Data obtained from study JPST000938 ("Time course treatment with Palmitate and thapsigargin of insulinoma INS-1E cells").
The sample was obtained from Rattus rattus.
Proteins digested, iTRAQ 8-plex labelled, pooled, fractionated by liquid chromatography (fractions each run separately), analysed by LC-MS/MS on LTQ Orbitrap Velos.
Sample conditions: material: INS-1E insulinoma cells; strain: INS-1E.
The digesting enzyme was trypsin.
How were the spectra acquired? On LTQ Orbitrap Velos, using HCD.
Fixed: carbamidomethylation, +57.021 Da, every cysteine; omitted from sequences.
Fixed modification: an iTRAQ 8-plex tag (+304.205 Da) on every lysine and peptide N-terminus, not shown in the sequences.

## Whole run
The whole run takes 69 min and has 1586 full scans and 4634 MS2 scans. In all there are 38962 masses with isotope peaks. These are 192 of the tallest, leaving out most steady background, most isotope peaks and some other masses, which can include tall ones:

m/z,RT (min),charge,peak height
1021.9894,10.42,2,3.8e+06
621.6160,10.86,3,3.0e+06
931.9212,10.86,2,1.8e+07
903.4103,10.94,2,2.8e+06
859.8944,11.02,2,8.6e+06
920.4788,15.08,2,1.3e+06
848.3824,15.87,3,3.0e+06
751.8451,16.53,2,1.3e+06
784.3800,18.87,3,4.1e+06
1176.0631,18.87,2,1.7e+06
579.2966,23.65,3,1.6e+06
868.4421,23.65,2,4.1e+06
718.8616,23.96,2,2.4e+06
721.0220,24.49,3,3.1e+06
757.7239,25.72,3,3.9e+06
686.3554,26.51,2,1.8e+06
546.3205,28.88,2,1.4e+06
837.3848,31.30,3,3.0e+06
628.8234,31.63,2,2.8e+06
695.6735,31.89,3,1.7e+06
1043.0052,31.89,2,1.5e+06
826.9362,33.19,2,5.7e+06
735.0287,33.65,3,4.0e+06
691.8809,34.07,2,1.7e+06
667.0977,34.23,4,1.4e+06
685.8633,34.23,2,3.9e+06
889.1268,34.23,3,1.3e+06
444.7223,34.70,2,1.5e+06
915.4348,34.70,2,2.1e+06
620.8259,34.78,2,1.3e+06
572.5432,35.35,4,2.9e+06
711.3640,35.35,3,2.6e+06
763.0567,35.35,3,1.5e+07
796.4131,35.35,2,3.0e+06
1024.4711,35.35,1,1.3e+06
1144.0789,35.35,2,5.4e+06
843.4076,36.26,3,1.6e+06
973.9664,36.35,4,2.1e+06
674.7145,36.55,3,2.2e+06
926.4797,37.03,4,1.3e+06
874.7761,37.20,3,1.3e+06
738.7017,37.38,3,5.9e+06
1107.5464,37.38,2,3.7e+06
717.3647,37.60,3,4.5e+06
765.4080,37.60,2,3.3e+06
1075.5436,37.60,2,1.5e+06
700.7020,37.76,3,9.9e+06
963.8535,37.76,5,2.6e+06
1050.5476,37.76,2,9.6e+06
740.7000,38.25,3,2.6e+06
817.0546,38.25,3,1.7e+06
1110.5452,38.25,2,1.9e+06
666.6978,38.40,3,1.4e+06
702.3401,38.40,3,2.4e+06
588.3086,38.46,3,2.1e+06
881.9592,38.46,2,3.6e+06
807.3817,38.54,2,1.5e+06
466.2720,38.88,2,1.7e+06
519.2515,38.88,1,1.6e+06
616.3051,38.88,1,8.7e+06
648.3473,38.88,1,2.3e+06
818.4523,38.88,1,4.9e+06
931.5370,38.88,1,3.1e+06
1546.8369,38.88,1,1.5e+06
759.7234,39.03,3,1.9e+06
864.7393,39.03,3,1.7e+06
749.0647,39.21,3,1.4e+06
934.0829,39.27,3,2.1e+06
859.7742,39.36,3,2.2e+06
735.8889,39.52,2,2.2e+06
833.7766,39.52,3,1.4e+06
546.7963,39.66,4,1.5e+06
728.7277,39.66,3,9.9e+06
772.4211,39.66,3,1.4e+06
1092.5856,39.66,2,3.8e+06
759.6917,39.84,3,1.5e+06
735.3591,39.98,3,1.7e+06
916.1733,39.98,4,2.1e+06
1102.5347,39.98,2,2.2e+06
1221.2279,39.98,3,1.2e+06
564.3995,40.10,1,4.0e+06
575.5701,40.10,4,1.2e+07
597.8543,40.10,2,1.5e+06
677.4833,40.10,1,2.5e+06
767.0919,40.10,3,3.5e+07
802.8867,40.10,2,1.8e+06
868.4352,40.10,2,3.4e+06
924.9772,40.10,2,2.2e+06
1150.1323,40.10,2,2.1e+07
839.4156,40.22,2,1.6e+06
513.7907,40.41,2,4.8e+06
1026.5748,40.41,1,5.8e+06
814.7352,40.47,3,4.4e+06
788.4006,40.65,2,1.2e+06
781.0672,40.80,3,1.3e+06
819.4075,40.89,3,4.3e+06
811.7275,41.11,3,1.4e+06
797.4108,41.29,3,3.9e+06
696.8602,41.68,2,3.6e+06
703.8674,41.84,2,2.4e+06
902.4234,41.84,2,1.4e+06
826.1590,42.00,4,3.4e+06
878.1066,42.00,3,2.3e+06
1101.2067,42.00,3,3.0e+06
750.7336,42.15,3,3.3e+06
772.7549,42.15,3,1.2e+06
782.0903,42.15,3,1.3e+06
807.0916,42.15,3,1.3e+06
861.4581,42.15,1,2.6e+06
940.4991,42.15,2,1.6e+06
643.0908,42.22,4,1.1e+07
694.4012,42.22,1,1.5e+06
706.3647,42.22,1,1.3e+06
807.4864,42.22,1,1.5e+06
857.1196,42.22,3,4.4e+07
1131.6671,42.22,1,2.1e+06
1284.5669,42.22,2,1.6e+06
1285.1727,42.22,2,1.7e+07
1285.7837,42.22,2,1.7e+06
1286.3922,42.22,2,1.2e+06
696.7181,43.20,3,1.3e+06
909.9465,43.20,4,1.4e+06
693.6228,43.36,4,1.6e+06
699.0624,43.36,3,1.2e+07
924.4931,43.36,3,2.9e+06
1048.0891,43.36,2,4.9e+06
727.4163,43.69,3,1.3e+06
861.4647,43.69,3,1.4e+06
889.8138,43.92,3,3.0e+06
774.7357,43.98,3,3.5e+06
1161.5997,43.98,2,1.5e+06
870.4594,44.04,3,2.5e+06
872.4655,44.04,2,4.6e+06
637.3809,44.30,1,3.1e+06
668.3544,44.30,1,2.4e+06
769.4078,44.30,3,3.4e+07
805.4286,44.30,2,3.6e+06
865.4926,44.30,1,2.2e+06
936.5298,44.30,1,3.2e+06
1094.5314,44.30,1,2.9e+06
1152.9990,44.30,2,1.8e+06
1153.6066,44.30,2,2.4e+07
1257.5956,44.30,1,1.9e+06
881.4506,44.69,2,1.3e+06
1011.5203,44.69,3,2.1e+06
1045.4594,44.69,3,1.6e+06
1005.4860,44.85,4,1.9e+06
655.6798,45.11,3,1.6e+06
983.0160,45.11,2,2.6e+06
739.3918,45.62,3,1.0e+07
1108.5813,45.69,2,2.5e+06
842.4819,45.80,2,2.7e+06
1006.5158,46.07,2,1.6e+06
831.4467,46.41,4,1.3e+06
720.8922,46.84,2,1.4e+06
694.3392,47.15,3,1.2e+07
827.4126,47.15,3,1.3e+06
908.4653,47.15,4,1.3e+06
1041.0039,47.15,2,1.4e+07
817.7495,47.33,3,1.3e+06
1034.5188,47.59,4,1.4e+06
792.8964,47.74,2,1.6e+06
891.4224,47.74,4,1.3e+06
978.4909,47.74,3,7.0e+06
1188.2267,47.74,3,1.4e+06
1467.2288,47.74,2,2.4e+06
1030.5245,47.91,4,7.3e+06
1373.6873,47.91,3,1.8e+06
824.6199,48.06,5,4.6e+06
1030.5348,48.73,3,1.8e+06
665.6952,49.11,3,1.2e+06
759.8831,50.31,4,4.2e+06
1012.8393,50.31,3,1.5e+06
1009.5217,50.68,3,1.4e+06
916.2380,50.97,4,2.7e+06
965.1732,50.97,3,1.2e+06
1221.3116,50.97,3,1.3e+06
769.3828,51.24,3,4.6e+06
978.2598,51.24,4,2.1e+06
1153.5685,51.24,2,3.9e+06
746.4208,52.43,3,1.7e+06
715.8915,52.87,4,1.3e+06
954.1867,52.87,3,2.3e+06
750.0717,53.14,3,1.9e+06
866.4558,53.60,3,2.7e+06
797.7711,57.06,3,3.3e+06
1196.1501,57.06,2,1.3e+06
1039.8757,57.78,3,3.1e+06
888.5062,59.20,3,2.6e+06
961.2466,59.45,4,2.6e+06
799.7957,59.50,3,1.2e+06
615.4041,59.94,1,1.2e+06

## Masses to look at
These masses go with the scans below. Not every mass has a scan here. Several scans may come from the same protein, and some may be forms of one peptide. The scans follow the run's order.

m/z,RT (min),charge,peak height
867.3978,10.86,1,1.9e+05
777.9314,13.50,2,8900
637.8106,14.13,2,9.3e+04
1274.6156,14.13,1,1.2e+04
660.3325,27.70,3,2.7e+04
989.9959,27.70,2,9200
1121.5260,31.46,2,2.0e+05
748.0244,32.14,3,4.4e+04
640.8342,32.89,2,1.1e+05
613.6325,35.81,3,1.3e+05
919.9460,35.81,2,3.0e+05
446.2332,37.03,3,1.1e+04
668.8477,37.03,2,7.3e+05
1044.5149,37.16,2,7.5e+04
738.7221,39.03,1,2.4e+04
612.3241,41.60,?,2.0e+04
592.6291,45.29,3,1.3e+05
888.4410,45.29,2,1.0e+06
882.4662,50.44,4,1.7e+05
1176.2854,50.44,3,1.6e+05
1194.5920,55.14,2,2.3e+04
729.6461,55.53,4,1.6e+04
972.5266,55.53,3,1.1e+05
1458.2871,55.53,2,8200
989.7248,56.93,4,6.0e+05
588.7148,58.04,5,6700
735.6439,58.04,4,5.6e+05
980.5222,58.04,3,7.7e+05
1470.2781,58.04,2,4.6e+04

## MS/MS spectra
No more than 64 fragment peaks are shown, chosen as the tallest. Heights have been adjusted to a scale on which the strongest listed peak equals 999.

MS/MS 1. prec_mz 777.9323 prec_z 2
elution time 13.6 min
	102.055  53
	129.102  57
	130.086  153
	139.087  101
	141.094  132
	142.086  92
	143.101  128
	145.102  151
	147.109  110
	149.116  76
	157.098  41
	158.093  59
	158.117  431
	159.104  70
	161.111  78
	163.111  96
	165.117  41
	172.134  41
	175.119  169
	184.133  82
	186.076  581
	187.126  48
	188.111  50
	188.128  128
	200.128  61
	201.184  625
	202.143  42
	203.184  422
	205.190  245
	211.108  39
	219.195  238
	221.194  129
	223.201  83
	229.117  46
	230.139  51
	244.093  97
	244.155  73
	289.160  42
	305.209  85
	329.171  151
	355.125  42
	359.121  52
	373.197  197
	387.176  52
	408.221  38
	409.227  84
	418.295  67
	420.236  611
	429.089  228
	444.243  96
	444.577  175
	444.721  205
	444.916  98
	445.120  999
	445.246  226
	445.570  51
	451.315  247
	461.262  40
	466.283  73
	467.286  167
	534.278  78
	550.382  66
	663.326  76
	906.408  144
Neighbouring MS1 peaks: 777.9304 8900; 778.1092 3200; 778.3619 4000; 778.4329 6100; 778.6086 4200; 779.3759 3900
Match: DNEDQVVK 0.90
Interpreted peaks: 420.236 = b(1), 451.315 = y(1), 906.408 = b(5), 305.209 = tag ion, 534.278 = b(2), 663.326 = b(3), 550.382 = y(2), 102.055 = imm. E

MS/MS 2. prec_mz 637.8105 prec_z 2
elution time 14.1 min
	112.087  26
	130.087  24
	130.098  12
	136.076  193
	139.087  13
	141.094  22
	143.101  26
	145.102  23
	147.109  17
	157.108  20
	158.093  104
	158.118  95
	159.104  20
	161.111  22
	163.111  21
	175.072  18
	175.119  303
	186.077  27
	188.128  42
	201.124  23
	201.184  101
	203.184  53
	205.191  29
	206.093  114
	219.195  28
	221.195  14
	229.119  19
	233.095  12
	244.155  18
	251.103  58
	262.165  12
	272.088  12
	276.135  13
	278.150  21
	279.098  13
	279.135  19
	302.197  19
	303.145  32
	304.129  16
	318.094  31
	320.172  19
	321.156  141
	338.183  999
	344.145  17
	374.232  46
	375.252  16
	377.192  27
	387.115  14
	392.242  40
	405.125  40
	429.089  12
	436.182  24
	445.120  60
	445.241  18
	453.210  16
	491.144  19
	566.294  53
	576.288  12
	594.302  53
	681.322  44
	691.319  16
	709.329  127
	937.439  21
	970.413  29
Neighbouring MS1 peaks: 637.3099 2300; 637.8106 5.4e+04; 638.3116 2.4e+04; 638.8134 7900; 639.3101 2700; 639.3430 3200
Match: SSDDIDYR 0.99
Interpreted peaks: 338.183 = y(2), 175.119 = y(1), 136.076 = imm. Y, 321.156 = y(2)-NH3, 709.329 = b(4), 158.093 = y(1)-NH3, 251.103 = int. DY-CO, 566.294 = y(4), 594.302 = b(3), 681.322 = y(5), 392.242 = b(1), 318.094 = int. SDD, 112.087 = imm. R-NH3, 436.182 = y(3)-NH3, 201.124 = int. DI-CO, 937.439 = b(6), 157.108 = y(1)-H2O, 229.119 = int. DI, 320.172 = y(2)-H2O, 344.145 = int. DDI, 453.210 = y(3), 691.319 = b(4)-H2O, 279.098 = int. DY

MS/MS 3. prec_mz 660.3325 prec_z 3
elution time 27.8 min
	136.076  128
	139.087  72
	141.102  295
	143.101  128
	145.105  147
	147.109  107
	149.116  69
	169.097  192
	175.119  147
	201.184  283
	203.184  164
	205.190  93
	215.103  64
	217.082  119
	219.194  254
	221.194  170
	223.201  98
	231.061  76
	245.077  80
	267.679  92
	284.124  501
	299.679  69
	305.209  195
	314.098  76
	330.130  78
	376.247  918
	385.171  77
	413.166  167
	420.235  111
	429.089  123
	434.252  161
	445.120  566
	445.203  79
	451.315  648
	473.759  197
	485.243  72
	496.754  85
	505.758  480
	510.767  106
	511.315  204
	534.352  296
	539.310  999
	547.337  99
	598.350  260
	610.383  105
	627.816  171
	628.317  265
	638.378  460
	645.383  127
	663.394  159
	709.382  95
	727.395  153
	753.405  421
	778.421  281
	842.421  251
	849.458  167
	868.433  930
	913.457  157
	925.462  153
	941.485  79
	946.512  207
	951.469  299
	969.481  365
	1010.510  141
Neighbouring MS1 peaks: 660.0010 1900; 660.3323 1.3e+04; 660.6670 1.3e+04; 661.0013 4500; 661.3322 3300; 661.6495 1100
Match: AYVDDTPADEM[Oxidation]K 0.99
Interpreted peaks: 539.310 = b(2), 868.433 = b(5), 376.247 = b(1), 451.315 = y(1), 284.124 = int. PAD, 505.758 = y(6)^2, 638.378 = b(3), 753.405 = b(4), 969.481 = b(6), 951.469 = b(6)-H2O, 534.352 = y(2)-CH4SO, 141.102 = int. PA-CO, 778.421 = y(4)-CH4SO, 598.350 = y(2), 842.421 = y(4), 946.512 = y(6)-CH4SO, 511.315 = a(2), 473.759 = y(6)-CH4SO^2, 305.209 = tag ion, 169.097 = int. PA, 413.166 = int. PADE, 849.458 = y(5)-CH4SO, 663.394 = y(3)-CH4SO, 913.457 = y(5), 727.395 = y(3), 1010.510 = y(6), 136.076 = imm. Y, 217.082 = int. DT, 610.383 = a(3), 709.382 = y(3)-H2O, 267.679 = y(2)-CH4SO^2, 496.754 = y(6)-H2O^2, 245.077 = int. DE, 941.485 = a(6), 330.130 = int. VDD, 385.171 = int. DTPA, 231.061 = int. DD, 299.679 = y(2)^2, 215.103 = int. VD

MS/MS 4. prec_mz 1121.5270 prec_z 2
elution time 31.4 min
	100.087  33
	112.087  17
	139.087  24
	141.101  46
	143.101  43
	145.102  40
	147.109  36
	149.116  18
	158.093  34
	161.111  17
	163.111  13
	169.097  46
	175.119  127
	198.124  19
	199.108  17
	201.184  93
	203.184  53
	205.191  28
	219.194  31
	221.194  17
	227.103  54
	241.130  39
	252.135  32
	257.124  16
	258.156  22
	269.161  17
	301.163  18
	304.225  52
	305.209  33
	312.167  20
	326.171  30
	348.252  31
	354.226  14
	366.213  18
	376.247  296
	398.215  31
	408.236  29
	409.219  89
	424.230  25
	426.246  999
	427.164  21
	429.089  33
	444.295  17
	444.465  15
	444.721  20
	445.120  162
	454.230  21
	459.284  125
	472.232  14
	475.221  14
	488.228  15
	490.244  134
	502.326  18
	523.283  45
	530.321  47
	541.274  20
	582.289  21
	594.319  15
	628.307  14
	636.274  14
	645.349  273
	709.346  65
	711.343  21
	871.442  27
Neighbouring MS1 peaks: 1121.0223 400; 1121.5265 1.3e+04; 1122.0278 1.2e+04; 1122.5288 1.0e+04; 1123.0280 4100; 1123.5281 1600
Match: AM[Oxidation]ADPEVQQIMSDPAM[Dioxidation]R 0.20; AM[Oxidation]ADPEVQQIM[Dioxidation]SDPAMR 0.15
The site of the modification is ambiguous.
Interpreted peaks under the best match: 376.247 = b(1), 645.349 = b(4)-CH4SO, 175.119 = y(1), 459.284 = b(2)-CH4SO, 709.346 = b(4), 530.321 = b(3)-CH4SO, 523.283 = b(2), 158.093 = y(1)-NH3, 305.209 = tag ion, 348.252 = a(1), 871.442 = b(6)-CH4SO, 112.087 = imm. R-NH3, 594.319 = b(3), 488.228 = y(4)-H2O

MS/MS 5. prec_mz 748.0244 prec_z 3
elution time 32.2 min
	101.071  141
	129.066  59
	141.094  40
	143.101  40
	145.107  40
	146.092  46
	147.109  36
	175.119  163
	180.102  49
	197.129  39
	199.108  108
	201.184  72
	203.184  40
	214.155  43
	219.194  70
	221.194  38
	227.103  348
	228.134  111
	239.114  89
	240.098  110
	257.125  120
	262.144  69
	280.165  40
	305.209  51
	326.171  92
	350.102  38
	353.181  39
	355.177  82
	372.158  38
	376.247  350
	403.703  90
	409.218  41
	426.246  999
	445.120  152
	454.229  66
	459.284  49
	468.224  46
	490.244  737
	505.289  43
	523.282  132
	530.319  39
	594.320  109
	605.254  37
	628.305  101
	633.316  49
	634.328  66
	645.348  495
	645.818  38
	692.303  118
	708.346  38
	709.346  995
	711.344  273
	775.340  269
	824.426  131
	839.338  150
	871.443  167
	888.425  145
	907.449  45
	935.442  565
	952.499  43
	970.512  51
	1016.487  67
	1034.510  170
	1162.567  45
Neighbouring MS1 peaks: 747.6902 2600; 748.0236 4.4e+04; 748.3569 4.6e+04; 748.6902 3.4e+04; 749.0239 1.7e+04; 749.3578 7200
Match: AM[Oxidation]ADPEVQQIM[Dioxidation]SDPAMR 0.60; AM[Oxidation]ADPEVQQIMSDPAM[Dioxidation]R 0.25
The site of the modification is ambiguous.
Interpreted peaks under the best match: 709.346 = b(4), 935.442 = b(6), 645.348 = b(4)-CH4SO, 376.247 = b(1), 1034.510 = b(7), 871.443 = b(6)-CH4SO, 175.119 = y(1), 839.338 = y(7), 101.071 = imm. Q, 523.282 = b(2), 594.320 = b(3), 326.171 = int. PEV, 454.229 = int. PEVQ, 305.209 = tag ion, 970.512 = b(7)-CH4SO, 459.284 = b(2)-CH4SO, 1162.567 = b(8), 907.449 = a(6), 530.319 = b(3)-CH4SO

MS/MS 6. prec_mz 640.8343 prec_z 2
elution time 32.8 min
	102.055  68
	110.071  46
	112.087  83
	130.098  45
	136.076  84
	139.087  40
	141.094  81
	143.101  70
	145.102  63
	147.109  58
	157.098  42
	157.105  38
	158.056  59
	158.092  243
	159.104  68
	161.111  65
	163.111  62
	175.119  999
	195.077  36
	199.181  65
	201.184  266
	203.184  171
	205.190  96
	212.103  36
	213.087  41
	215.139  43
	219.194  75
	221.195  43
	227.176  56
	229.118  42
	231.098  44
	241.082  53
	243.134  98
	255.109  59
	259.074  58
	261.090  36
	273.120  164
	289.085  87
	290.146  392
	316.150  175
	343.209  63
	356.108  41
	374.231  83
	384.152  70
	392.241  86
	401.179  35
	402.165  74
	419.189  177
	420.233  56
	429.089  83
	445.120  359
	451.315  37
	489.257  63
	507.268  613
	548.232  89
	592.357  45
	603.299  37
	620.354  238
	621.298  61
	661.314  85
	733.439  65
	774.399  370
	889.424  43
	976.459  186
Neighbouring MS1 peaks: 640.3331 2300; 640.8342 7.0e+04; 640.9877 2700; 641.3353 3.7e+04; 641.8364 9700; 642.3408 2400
Match: SDLLEEDR 0.99
Interpreted peaks: 175.119 = y(1), 507.268 = b(2), 290.146 = y(2), 774.399 = y(6), 158.092 = y(1)-NH3, 620.354 = b(3), 419.189 = y(3), 273.120 = y(2)-NH3, 243.134 = int. LE, 548.232 = y(4), 392.241 = b(1), 661.314 = y(5), 112.087 = imm. R-NH3, 402.165 = y(3)-NH3, 102.055 = imm. E, 733.439 = b(4), 199.181 = int. LL-CO, 489.257 = b(2)-H2O, 227.176 = int. LL, 592.357 = a(3), 215.139 = int. LE-CO, 889.424 = y(7), 229.118 = int. DL, 157.105 = y(1)-H2O, 401.179 = y(3)-H2O

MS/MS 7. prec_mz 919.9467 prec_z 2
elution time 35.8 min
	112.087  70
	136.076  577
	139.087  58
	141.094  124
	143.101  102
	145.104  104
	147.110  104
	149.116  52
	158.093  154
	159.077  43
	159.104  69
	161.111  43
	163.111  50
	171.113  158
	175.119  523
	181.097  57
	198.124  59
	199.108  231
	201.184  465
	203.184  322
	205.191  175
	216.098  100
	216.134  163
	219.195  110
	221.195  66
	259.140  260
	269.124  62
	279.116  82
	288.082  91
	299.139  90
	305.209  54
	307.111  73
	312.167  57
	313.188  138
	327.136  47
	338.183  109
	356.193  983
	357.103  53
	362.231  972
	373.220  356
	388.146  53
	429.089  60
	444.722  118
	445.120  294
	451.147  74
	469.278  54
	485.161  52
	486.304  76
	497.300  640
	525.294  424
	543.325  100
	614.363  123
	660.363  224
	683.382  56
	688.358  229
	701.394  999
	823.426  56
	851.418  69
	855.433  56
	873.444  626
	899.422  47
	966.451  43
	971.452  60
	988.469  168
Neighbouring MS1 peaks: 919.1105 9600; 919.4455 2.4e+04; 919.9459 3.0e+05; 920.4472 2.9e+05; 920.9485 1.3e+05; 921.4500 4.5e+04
Match: GYYYN[Deamidated]GDSAGLPTR 0.99
Interpreted peaks: 701.394 = y(7), 356.193 = y(3)-NH3, 362.231 = b(1), 497.300 = a(2), 873.444 = y(9), 136.076 = imm. Y, 175.119 = y(1), 525.294 = b(2), 373.220 = y(3), 259.140 = y(2)-NH3, 199.108 = int. PT, 688.358 = b(3), 660.363 = a(3), 988.469 = y(10), 171.113 = int. GL, 158.093 = y(1)-NH3, 614.363 = y(6), 216.098 = int. SAG, 543.325 = y(5), 288.082 = int. N[Deamidated]GD, 299.139 = int. YY-CO, 486.304 = y(4), 451.147 = int. YN[Deamidated]GD, 112.087 = imm. R-NH3, 851.418 = b(4), 971.452 = y(10)-NH3, 181.097 = int. PT-H2O, 855.433 = y(9)-H2O, 683.382 = y(7)-H2O, 823.426 = a(4), 305.209 = tag ion, 469.278 = y(4)-NH3, 327.136 = int. YY, 966.451 = b(5), 159.077 = int. SA

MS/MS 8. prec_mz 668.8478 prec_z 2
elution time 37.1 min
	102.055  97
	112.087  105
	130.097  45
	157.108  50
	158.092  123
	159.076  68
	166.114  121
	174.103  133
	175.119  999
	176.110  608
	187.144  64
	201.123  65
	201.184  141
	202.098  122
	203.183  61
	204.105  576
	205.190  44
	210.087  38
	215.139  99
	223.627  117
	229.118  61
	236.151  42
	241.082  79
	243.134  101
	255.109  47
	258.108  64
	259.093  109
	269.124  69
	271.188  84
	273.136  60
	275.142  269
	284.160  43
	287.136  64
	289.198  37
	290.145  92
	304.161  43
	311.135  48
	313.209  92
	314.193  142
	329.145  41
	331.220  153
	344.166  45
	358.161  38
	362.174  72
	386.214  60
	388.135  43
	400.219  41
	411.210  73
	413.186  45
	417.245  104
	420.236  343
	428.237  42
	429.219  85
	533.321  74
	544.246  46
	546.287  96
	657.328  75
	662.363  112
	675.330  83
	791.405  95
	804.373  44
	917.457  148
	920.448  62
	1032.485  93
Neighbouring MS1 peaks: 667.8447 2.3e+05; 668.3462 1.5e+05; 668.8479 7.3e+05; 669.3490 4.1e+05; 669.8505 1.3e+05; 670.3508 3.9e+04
Match: DLEEELER 0.95
Interpreted peaks: 175.119 = y(1), 420.236 = b(1), 917.457 = y(7), 158.092 = y(1)-NH3, 662.363 = b(3), 112.087 = imm. R-NH3, 417.245 = y(3), 102.055 = imm. E, 546.287 = y(4), 791.405 = b(4), 675.330 = y(5), 533.321 = b(2), 287.136 = y(2)-NH3, 920.448 = b(5), 157.108 = y(1)-H2O, 804.373 = y(6), 304.161 = y(2), 388.135 = int. EEE, 400.219 = y(3)-NH3

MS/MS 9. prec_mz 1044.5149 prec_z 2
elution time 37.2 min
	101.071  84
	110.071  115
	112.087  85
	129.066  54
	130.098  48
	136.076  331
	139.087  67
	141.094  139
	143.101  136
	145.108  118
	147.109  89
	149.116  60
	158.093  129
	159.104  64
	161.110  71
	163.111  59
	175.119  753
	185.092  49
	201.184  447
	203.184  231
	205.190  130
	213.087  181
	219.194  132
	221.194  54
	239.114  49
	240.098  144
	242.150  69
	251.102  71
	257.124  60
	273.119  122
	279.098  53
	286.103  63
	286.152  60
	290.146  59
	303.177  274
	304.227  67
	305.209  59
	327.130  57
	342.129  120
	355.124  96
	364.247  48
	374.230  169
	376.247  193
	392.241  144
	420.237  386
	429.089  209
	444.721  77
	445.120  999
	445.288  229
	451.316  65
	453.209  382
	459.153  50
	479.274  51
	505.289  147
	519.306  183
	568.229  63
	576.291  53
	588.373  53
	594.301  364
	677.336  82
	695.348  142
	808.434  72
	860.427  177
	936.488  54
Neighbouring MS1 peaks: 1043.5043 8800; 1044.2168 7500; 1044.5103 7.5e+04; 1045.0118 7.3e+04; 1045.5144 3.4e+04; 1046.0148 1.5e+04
Match: SSDTLQQSLQQDYDR 0.99
Interpreted peaks: 175.119 = y(1), 453.209 = y(3), 594.301 = b(3), 136.076 = imm. Y, 392.241 = b(1), 695.348 = b(4), 158.093 = y(1)-NH3, 273.119 = y(2)-NH3, 112.087 = imm. R-NH3, 101.071 = imm. Q, 677.336 = b(4)-H2O, 808.434 = b(5), 568.229 = y(4), 305.209 = tag ion, 290.146 = y(2), 936.488 = b(6), 576.291 = b(3)-H2O, 479.274 = b(2), 364.247 = a(1)

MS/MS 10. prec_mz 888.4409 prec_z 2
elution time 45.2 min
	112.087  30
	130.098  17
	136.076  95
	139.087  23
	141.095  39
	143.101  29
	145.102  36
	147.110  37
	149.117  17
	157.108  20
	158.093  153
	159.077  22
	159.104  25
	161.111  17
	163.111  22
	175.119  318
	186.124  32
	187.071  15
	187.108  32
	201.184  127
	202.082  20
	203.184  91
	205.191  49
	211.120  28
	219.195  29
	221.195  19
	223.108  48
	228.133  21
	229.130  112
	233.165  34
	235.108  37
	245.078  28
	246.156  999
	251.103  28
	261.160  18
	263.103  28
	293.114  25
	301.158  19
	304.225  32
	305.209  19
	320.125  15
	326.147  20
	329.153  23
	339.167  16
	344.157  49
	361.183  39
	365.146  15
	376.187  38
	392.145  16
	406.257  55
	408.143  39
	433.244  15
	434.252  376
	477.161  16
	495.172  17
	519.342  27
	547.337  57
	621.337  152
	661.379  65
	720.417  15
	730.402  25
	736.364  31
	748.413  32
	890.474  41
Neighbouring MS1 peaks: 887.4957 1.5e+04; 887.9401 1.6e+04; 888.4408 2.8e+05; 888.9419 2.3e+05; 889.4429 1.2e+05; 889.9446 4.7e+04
Match: ELNSYEDFLDAR 0.99
Interpreted peaks: 246.156 = y(2), 434.252 = b(1), 175.119 = y(1), 158.093 = y(1)-NH3, 621.337 = y(5), 229.130 = y(2)-NH3, 136.076 = imm. Y, 661.379 = b(3), 547.337 = b(2), 406.257 = a(1), 344.157 = y(3)-NH3, 223.108 = int. SY-CO, 408.143 = int. YED, 361.183 = y(3), 376.187 = int. DFL, 235.108 = int. DF-CO, 233.165 = int. FL-CO, 748.413 = b(4), 736.364 = y(6), 112.087 = imm. R-NH3, 245.078 = int. ED, 251.103 = int. SY, 263.103 = int. DF, 519.342 = a(2), 730.402 = b(4)-H2O, 293.114 = int. YE, 159.077 = int. DA-CO, 228.133 = int. LN, 202.082 = int. NS, 157.108 = y(1)-H2O, 305.209 = tag ion, 261.160 = int. FL, 495.172 = int. SYED, 392.145 = int. EDF, 187.071 = int. DA, 365.146 = int. NSY, 720.417 = a(4)

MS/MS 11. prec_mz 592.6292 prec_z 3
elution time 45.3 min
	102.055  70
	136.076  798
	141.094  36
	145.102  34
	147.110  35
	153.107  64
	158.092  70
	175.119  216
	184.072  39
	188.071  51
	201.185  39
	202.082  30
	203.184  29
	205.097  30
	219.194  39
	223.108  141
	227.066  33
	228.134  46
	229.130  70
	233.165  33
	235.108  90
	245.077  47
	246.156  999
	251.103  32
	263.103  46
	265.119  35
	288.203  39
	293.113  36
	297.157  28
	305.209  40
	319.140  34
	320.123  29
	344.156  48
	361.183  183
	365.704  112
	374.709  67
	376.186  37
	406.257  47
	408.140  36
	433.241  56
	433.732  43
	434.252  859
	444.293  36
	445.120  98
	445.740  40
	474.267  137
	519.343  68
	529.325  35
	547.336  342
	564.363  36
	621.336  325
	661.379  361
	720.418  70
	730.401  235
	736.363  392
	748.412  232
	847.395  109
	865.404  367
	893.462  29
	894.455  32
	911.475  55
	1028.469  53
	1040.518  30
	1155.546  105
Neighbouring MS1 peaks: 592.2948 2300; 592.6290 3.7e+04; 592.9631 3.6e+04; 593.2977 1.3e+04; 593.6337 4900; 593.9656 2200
The same neutral mass as scan 10, at another charge and at about the same time. The peaks in common include that scan's b(2), b(3), b(4), y(1), y(2), y(3), y(5) and y(6).
Match: ELNSYEDFLDAR 0.99
Interpreted peaks: 246.156 = y(2), 434.252 = b(1), 136.076 = imm. Y, 736.363 = y(6), 865.404 = y(7), 661.379 = b(3), 547.336 = b(2), 621.336 = y(5), 730.401 = b(4)-H2O, 748.412 = b(4), 175.119 = y(1), 361.183 = y(3), 223.108 = int. SY-CO, 474.267 = y(4), 847.395 = y(7)-H2O, 1155.546 = b(7), 235.108 = int. DF-CO, 158.092 = y(1)-NH3, 102.055 = imm. E, 229.130 = y(2)-NH3, 720.418 = a(4), 519.343 = a(2), 911.475 = b(5), 1028.469 = y(8), 344.156 = y(3)-NH3, 245.077 = int. ED, 406.257 = a(1), 263.103 = int. DF, 228.134 = int. LN, 305.209 = tag ion, 184.072 = int. NS-H2O, 376.186 = int. DFL, 293.113 = int. YE, 408.140 = int. YED, 265.119 = int. YE-CO, 529.325 = b(2)-H2O, 227.066 = int. ED-H2O, 894.455 = b(5)-NH3, 251.103 = int. SY, 202.082 = int. NS, 1040.518 = b(6), 893.462 = b(5)-H2O

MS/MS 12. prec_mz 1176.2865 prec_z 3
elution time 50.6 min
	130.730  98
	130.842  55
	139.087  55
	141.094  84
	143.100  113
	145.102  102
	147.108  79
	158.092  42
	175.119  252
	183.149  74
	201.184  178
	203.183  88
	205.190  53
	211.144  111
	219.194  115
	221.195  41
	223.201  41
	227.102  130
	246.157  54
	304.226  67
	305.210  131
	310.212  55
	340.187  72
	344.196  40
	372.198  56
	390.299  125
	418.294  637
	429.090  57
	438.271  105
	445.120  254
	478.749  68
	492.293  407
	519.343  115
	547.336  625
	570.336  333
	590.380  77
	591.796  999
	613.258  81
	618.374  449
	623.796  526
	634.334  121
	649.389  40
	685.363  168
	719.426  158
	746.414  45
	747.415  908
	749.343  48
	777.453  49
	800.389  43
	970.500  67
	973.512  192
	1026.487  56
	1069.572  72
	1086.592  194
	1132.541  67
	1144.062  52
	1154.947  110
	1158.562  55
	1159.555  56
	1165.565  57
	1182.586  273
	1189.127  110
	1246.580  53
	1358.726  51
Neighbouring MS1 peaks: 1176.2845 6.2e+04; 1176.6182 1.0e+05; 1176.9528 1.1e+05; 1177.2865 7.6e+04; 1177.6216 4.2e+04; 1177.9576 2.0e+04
Match: LEAEPELPLVQPVFVTVDPERDDVAAM[Oxidation]AR 0.90
Interpreted peaks: 591.796 = y(11)-CH4SO^2, 747.415 = b(4), 418.294 = b(1), 547.336 = b(2), 623.796 = y(11)^2, 618.374 = b(3), 570.336 = y(6)-CH4SO, 1182.586 = y(11)-CH4SO, 175.119 = y(1), 1086.592 = b(7), 973.512 = b(6), 685.363 = y(7)-CH4SO, 719.426 = a(4), 305.210 = tag ion, 227.102 = int. EP, 390.299 = a(1), 634.334 = y(6), 519.343 = a(2), 211.144 = int. LP, 1154.947 = p-CH4SO^3, 438.271 = int. PLVQ, 613.258 = int. PERDD, 590.380 = a(3), 183.149 = int. LP-CO, 340.187 = int. PEL, 970.500 = y(26)^3, 310.212 = int. PLV, 246.157 = y(2), 1246.580 = y(11), 800.389 = y(8)-CH4SO, 158.092 = y(1)-NH3, 649.389 = int. PELPLV, 344.196 = int. PVF

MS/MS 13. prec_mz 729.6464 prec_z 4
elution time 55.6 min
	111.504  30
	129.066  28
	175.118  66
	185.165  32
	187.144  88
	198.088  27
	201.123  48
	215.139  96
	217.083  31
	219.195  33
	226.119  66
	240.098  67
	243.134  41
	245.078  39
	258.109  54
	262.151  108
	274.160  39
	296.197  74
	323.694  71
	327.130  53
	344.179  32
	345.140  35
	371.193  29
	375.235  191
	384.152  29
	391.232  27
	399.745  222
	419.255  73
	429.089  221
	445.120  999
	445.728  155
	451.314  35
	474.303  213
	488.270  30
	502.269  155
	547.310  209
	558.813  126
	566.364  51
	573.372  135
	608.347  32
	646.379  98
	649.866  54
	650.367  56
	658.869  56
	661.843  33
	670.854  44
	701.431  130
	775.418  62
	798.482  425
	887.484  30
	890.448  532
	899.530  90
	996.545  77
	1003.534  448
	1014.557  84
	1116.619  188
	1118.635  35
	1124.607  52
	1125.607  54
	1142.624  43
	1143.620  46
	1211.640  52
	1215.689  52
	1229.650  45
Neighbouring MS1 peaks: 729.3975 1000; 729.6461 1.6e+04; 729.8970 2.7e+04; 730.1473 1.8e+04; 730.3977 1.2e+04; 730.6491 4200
Match: NQVEDLLVTLEQSGADTPQVVLSR 0.99
Interpreted peaks: 890.448 = b(5), 1003.534 = b(6), 798.482 = y(7), 399.745 = y(7)^2, 474.303 = y(4), 547.310 = b(2), 375.235 = y(3), 1116.619 = b(7), 573.372 = y(5), 701.431 = y(6), 262.151 = y(2), 646.379 = b(3), 215.139 = int. TL, 899.530 = y(8), 187.144 = int. TL-CO, 1014.557 = y(9), 996.545 = y(9)-H2O, 419.255 = b(1), 240.098 = int. EQ-H2O, 226.119 = int. PQ, 175.118 = y(1), 775.418 = b(4), 1125.607 = y(11)-H2O M+1, 258.109 = int. EQ, 327.130 = int. EQS-H2O, 1211.640 = y(12)-H2O, 1124.607 = y(11)-H2O, 1215.689 = b(8), 201.123 = int. VT, 1143.620 = y(11) M+1, 1229.650 = y(12), 1142.624 = y(11), 243.134 = int. LE, 245.078 = int. ED, 345.140 = int. EQS, 344.179 = int. TLE, 217.083 = int. DT, 371.193 = int. LEQ, 129.066 = int. GA, 391.232 = y(7)-NH3^2

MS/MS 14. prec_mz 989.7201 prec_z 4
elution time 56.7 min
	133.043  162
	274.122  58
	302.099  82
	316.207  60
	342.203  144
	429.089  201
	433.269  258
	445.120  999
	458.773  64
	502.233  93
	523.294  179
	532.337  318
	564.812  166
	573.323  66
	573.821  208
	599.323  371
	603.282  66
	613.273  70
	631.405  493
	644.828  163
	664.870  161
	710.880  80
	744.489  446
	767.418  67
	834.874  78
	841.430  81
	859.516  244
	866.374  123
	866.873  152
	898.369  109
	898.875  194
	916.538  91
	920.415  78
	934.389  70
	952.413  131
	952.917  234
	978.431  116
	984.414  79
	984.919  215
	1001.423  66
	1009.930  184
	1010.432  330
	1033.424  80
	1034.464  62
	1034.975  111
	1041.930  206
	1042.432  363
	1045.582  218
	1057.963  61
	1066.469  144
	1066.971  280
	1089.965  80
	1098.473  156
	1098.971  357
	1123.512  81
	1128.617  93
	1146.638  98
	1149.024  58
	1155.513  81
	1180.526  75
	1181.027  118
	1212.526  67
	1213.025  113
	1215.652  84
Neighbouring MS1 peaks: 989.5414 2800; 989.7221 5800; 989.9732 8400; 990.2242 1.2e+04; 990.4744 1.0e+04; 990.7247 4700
Match: QVVIDGETCLLDILDTAGQEEYSAMRDQYM[Dioxidation]R 0.25; QVVIDGETCLLDILDTAGQEEYSAM[Dioxidation]RDQYMR 0.10
The site of the modification is ambiguous.
Interpreted peaks under the best match: 631.405 = b(3), 744.489 = b(4), 1042.432 = y(17)^2 M+1, 1098.971 = y(18)^2 M+1, 532.337 = b(2), 433.269 = b(1), 859.516 = b(5), 1045.582 = b(7), 1041.930 = y(17)^2, 898.875 = y(14)^2 M+1, 133.043 = imm. C(cam), 1098.473 = y(18)^2, 342.203 = int. LLD, 1213.025 = y(20)^2 M+1, 898.369 = y(14)^2, 1146.638 = b(8), 502.233 = int. CLLD, 1128.617 = b(8)-H2O, 916.538 = b(6), 302.099 = int. DGE, 1033.424 = y(17)-NH3^2, 1089.965 = y(18)-NH3^2, 984.414 = y(16)^2, 1212.526 = y(20)^2

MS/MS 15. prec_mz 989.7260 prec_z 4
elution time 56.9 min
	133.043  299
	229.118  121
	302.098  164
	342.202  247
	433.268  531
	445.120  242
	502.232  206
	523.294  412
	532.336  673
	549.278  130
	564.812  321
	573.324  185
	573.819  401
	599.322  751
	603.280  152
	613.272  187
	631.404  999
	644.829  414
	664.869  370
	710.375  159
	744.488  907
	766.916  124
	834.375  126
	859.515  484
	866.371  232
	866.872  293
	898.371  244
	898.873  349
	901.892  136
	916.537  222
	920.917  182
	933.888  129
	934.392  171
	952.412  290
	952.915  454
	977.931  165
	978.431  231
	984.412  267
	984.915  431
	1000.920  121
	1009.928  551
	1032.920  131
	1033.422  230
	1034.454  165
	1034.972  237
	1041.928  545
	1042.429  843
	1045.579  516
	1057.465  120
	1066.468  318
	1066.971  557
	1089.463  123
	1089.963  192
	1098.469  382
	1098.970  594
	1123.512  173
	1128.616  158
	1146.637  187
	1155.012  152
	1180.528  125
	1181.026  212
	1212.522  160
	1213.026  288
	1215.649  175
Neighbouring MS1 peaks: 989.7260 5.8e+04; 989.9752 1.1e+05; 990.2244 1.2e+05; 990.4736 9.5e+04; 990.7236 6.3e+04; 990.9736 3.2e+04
Match: QVVIDGETCLLDILDTAGQEEYSAMRDQYM[Dioxidation]R 0.60; QVVIDGETCLLDILDTAGQEEYSAM[Dioxidation]RDQYMR 0.25
The site of the modification is ambiguous.
Interpreted peaks under the best match: 631.404 = b(3), 744.488 = b(4), 1042.429 = y(17)^2 M+1, 532.336 = b(2), 1098.970 = y(18)^2 M+1, 1041.928 = y(17)^2, 433.268 = b(1), 1045.579 = b(7), 859.515 = b(5), 984.915 = y(16)^2 M+1, 1098.469 = y(18)^2, 898.873 = y(14)^2 M+1, 133.043 = imm. C(cam), 1213.026 = y(20)^2 M+1, 984.412 = y(16)^2, 342.202 = int. LLD, 898.371 = y(14)^2, 1033.422 = y(17)-NH3^2, 916.537 = b(6), 502.232 = int. CLLD, 1089.963 = y(18)-NH3^2, 1146.637 = b(8), 934.392 = y(15)^2 M+1, 302.098 = int. DGE, 1212.522 = y(20)^2, 1128.616 = b(8)-H2O, 1155.012 = y(19)^2, 1032.920 = y(17)-H2O^2, 933.888 = y(15)^2, 1089.463 = y(18)-H2O^2

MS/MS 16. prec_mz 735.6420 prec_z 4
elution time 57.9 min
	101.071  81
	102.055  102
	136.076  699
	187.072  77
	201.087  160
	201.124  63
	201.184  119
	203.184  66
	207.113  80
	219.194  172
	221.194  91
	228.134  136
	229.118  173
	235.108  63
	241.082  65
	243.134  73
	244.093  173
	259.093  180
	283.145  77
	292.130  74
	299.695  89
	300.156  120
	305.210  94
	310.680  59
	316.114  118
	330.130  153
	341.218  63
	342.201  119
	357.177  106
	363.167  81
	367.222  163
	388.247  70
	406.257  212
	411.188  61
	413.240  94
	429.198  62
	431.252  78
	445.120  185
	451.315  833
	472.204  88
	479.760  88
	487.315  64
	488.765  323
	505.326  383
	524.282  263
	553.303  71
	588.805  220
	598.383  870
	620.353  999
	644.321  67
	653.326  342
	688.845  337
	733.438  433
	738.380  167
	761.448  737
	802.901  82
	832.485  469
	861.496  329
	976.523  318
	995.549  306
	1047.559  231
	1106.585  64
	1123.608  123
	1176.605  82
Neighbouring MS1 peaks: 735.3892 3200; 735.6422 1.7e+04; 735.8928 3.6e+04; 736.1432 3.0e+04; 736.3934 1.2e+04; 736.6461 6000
Match: TVDLQDAEEAVELVQYAYFK 0.99
Interpreted peaks: 620.353 = b(3), 598.383 = y(2), 451.315 = y(1), 761.448 = y(3), 136.076 = imm. Y, 832.485 = y(4), 733.438 = b(4), 505.326 = b(2), 861.496 = b(5), 976.523 = b(6), 995.549 = y(5), 1047.559 = b(7), 406.257 = b(1), 259.093 = int. EE, 244.093 = int. QD, 229.118 = int. DL, 201.087 = int. AE, 330.130 = int. AEE, 228.134 = int. VQ, 1123.608 = y(6), 300.156 = int. EAV, 342.201 = int. VEL, 316.114 = int. DAE, 357.177 = int. DLQ, 102.055 = imm. E, 413.240 = int. AVEL, 305.210 = tag ion, 299.695 = y(2)^2, 472.204 = int. DLQD, 1176.605 = b(8), 363.167 = int. QYA, 101.071 = imm. Q, 207.113 = int. YA-CO, 187.072 = int. DA, 292.130 = int. QY, 243.134 = int. EL, 241.082 = int. EE-H2O, 487.315 = b(2)-H2O, 1106.585 = y(6)-NH3, 341.218 = int. LVQ, 201.124 = int. DL-CO, 235.108 = int. YA, 429.198 = int. EEAV

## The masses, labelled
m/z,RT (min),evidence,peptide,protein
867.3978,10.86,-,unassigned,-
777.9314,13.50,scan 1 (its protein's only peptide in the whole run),DNEDQVVK,Ilvbl (rests on one peptide)
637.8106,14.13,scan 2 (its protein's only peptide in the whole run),SSDDIDYR,Dmxl2 (rests on one peptide)
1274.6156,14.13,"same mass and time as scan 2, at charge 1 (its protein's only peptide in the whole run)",SSDDIDYR,Dmxl2 (rests on one peptide)
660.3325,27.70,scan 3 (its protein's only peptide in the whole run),AYVDDTPADEM[Oxidation]K,Eprs1 (rests on one peptide)
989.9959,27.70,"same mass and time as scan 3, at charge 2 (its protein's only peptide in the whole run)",AYVDDTPADEM[Oxidation]K,Eprs1 (rests on one peptide)
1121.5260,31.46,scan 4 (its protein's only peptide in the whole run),AM[Oxidation]ADPEVQQIMSDPAM[Dioxidation]R (only a guess),"Stip1, if the peptide is right (rests on one peptide)"
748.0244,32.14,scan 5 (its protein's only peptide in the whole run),AM[Oxidation]ADPEVQQIM[Dioxidation]SDPAMR (site uncertain),Stip1 (rests on one peptide)
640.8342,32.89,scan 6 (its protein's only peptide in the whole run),SDLLEEDR,Rab24 (rests on one peptide)
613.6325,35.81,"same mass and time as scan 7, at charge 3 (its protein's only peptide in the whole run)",GYYYN[Deamidated]GDSAGLPTR,Atg7 (rests on one peptide)
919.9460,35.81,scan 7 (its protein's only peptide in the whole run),GYYYN[Deamidated]GDSAGLPTR,Atg7 (rests on one peptide)
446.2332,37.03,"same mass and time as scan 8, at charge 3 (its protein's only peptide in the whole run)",DLEEELER,Mia2 (rests on one peptide)
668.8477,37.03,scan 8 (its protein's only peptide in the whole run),DLEEELER,Mia2 (rests on one peptide)
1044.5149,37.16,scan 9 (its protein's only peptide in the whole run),SSDTLQQSLQQDYDR,Knop1 (rests on one peptide)
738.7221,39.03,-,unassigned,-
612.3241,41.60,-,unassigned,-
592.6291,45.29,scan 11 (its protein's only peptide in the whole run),ELNSYEDFLDAR,Lnpep (rests on one peptide)
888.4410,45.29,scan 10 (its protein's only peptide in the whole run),ELNSYEDFLDAR,Lnpep (rests on one peptide)
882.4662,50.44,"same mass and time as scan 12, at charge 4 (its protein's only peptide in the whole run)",LEAEPELPLVQPVFVTVDPERDDVAAM[Oxidation]AR,Sco2 (rests on one peptide)
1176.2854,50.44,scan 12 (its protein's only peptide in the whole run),LEAEPELPLVQPVFVTVDPERDDVAAM[Oxidation]AR,Sco2 (rests on one peptide)
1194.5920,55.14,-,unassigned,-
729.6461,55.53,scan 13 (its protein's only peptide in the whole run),NQVEDLLVTLEQSGADTPQVVLSR,Ncstn (rests on one peptide)
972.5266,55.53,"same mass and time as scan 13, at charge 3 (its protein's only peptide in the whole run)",NQVEDLLVTLEQSGADTPQVVLSR,Ncstn (rests on one peptide)
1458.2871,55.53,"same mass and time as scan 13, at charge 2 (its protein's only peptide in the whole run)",NQVEDLLVTLEQSGADTPQVVLSR,Ncstn (rests on one peptide)
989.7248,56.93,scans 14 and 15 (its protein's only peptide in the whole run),QVVIDGETCLLDILDTAGQEEYSAMRDQYM[Dioxidation]R (site uncertain),Kras (or a close relative) (rests on one peptide)
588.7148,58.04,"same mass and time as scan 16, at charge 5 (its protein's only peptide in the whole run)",TVDLQDAEEAVELVQYAYFK,Mcm3 (rests on one peptide)
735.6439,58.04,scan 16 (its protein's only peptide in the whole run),TVDLQDAEEAVELVQYAYFK,Mcm3 (rests on one peptide)
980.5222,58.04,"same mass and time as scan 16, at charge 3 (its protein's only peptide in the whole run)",TVDLQDAEEAVELVQYAYFK,Mcm3 (rests on one peptide)
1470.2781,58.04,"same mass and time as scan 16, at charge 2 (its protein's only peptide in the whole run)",TVDLQDAEEAVELVQYAYFK,Mcm3 (rests on one peptide)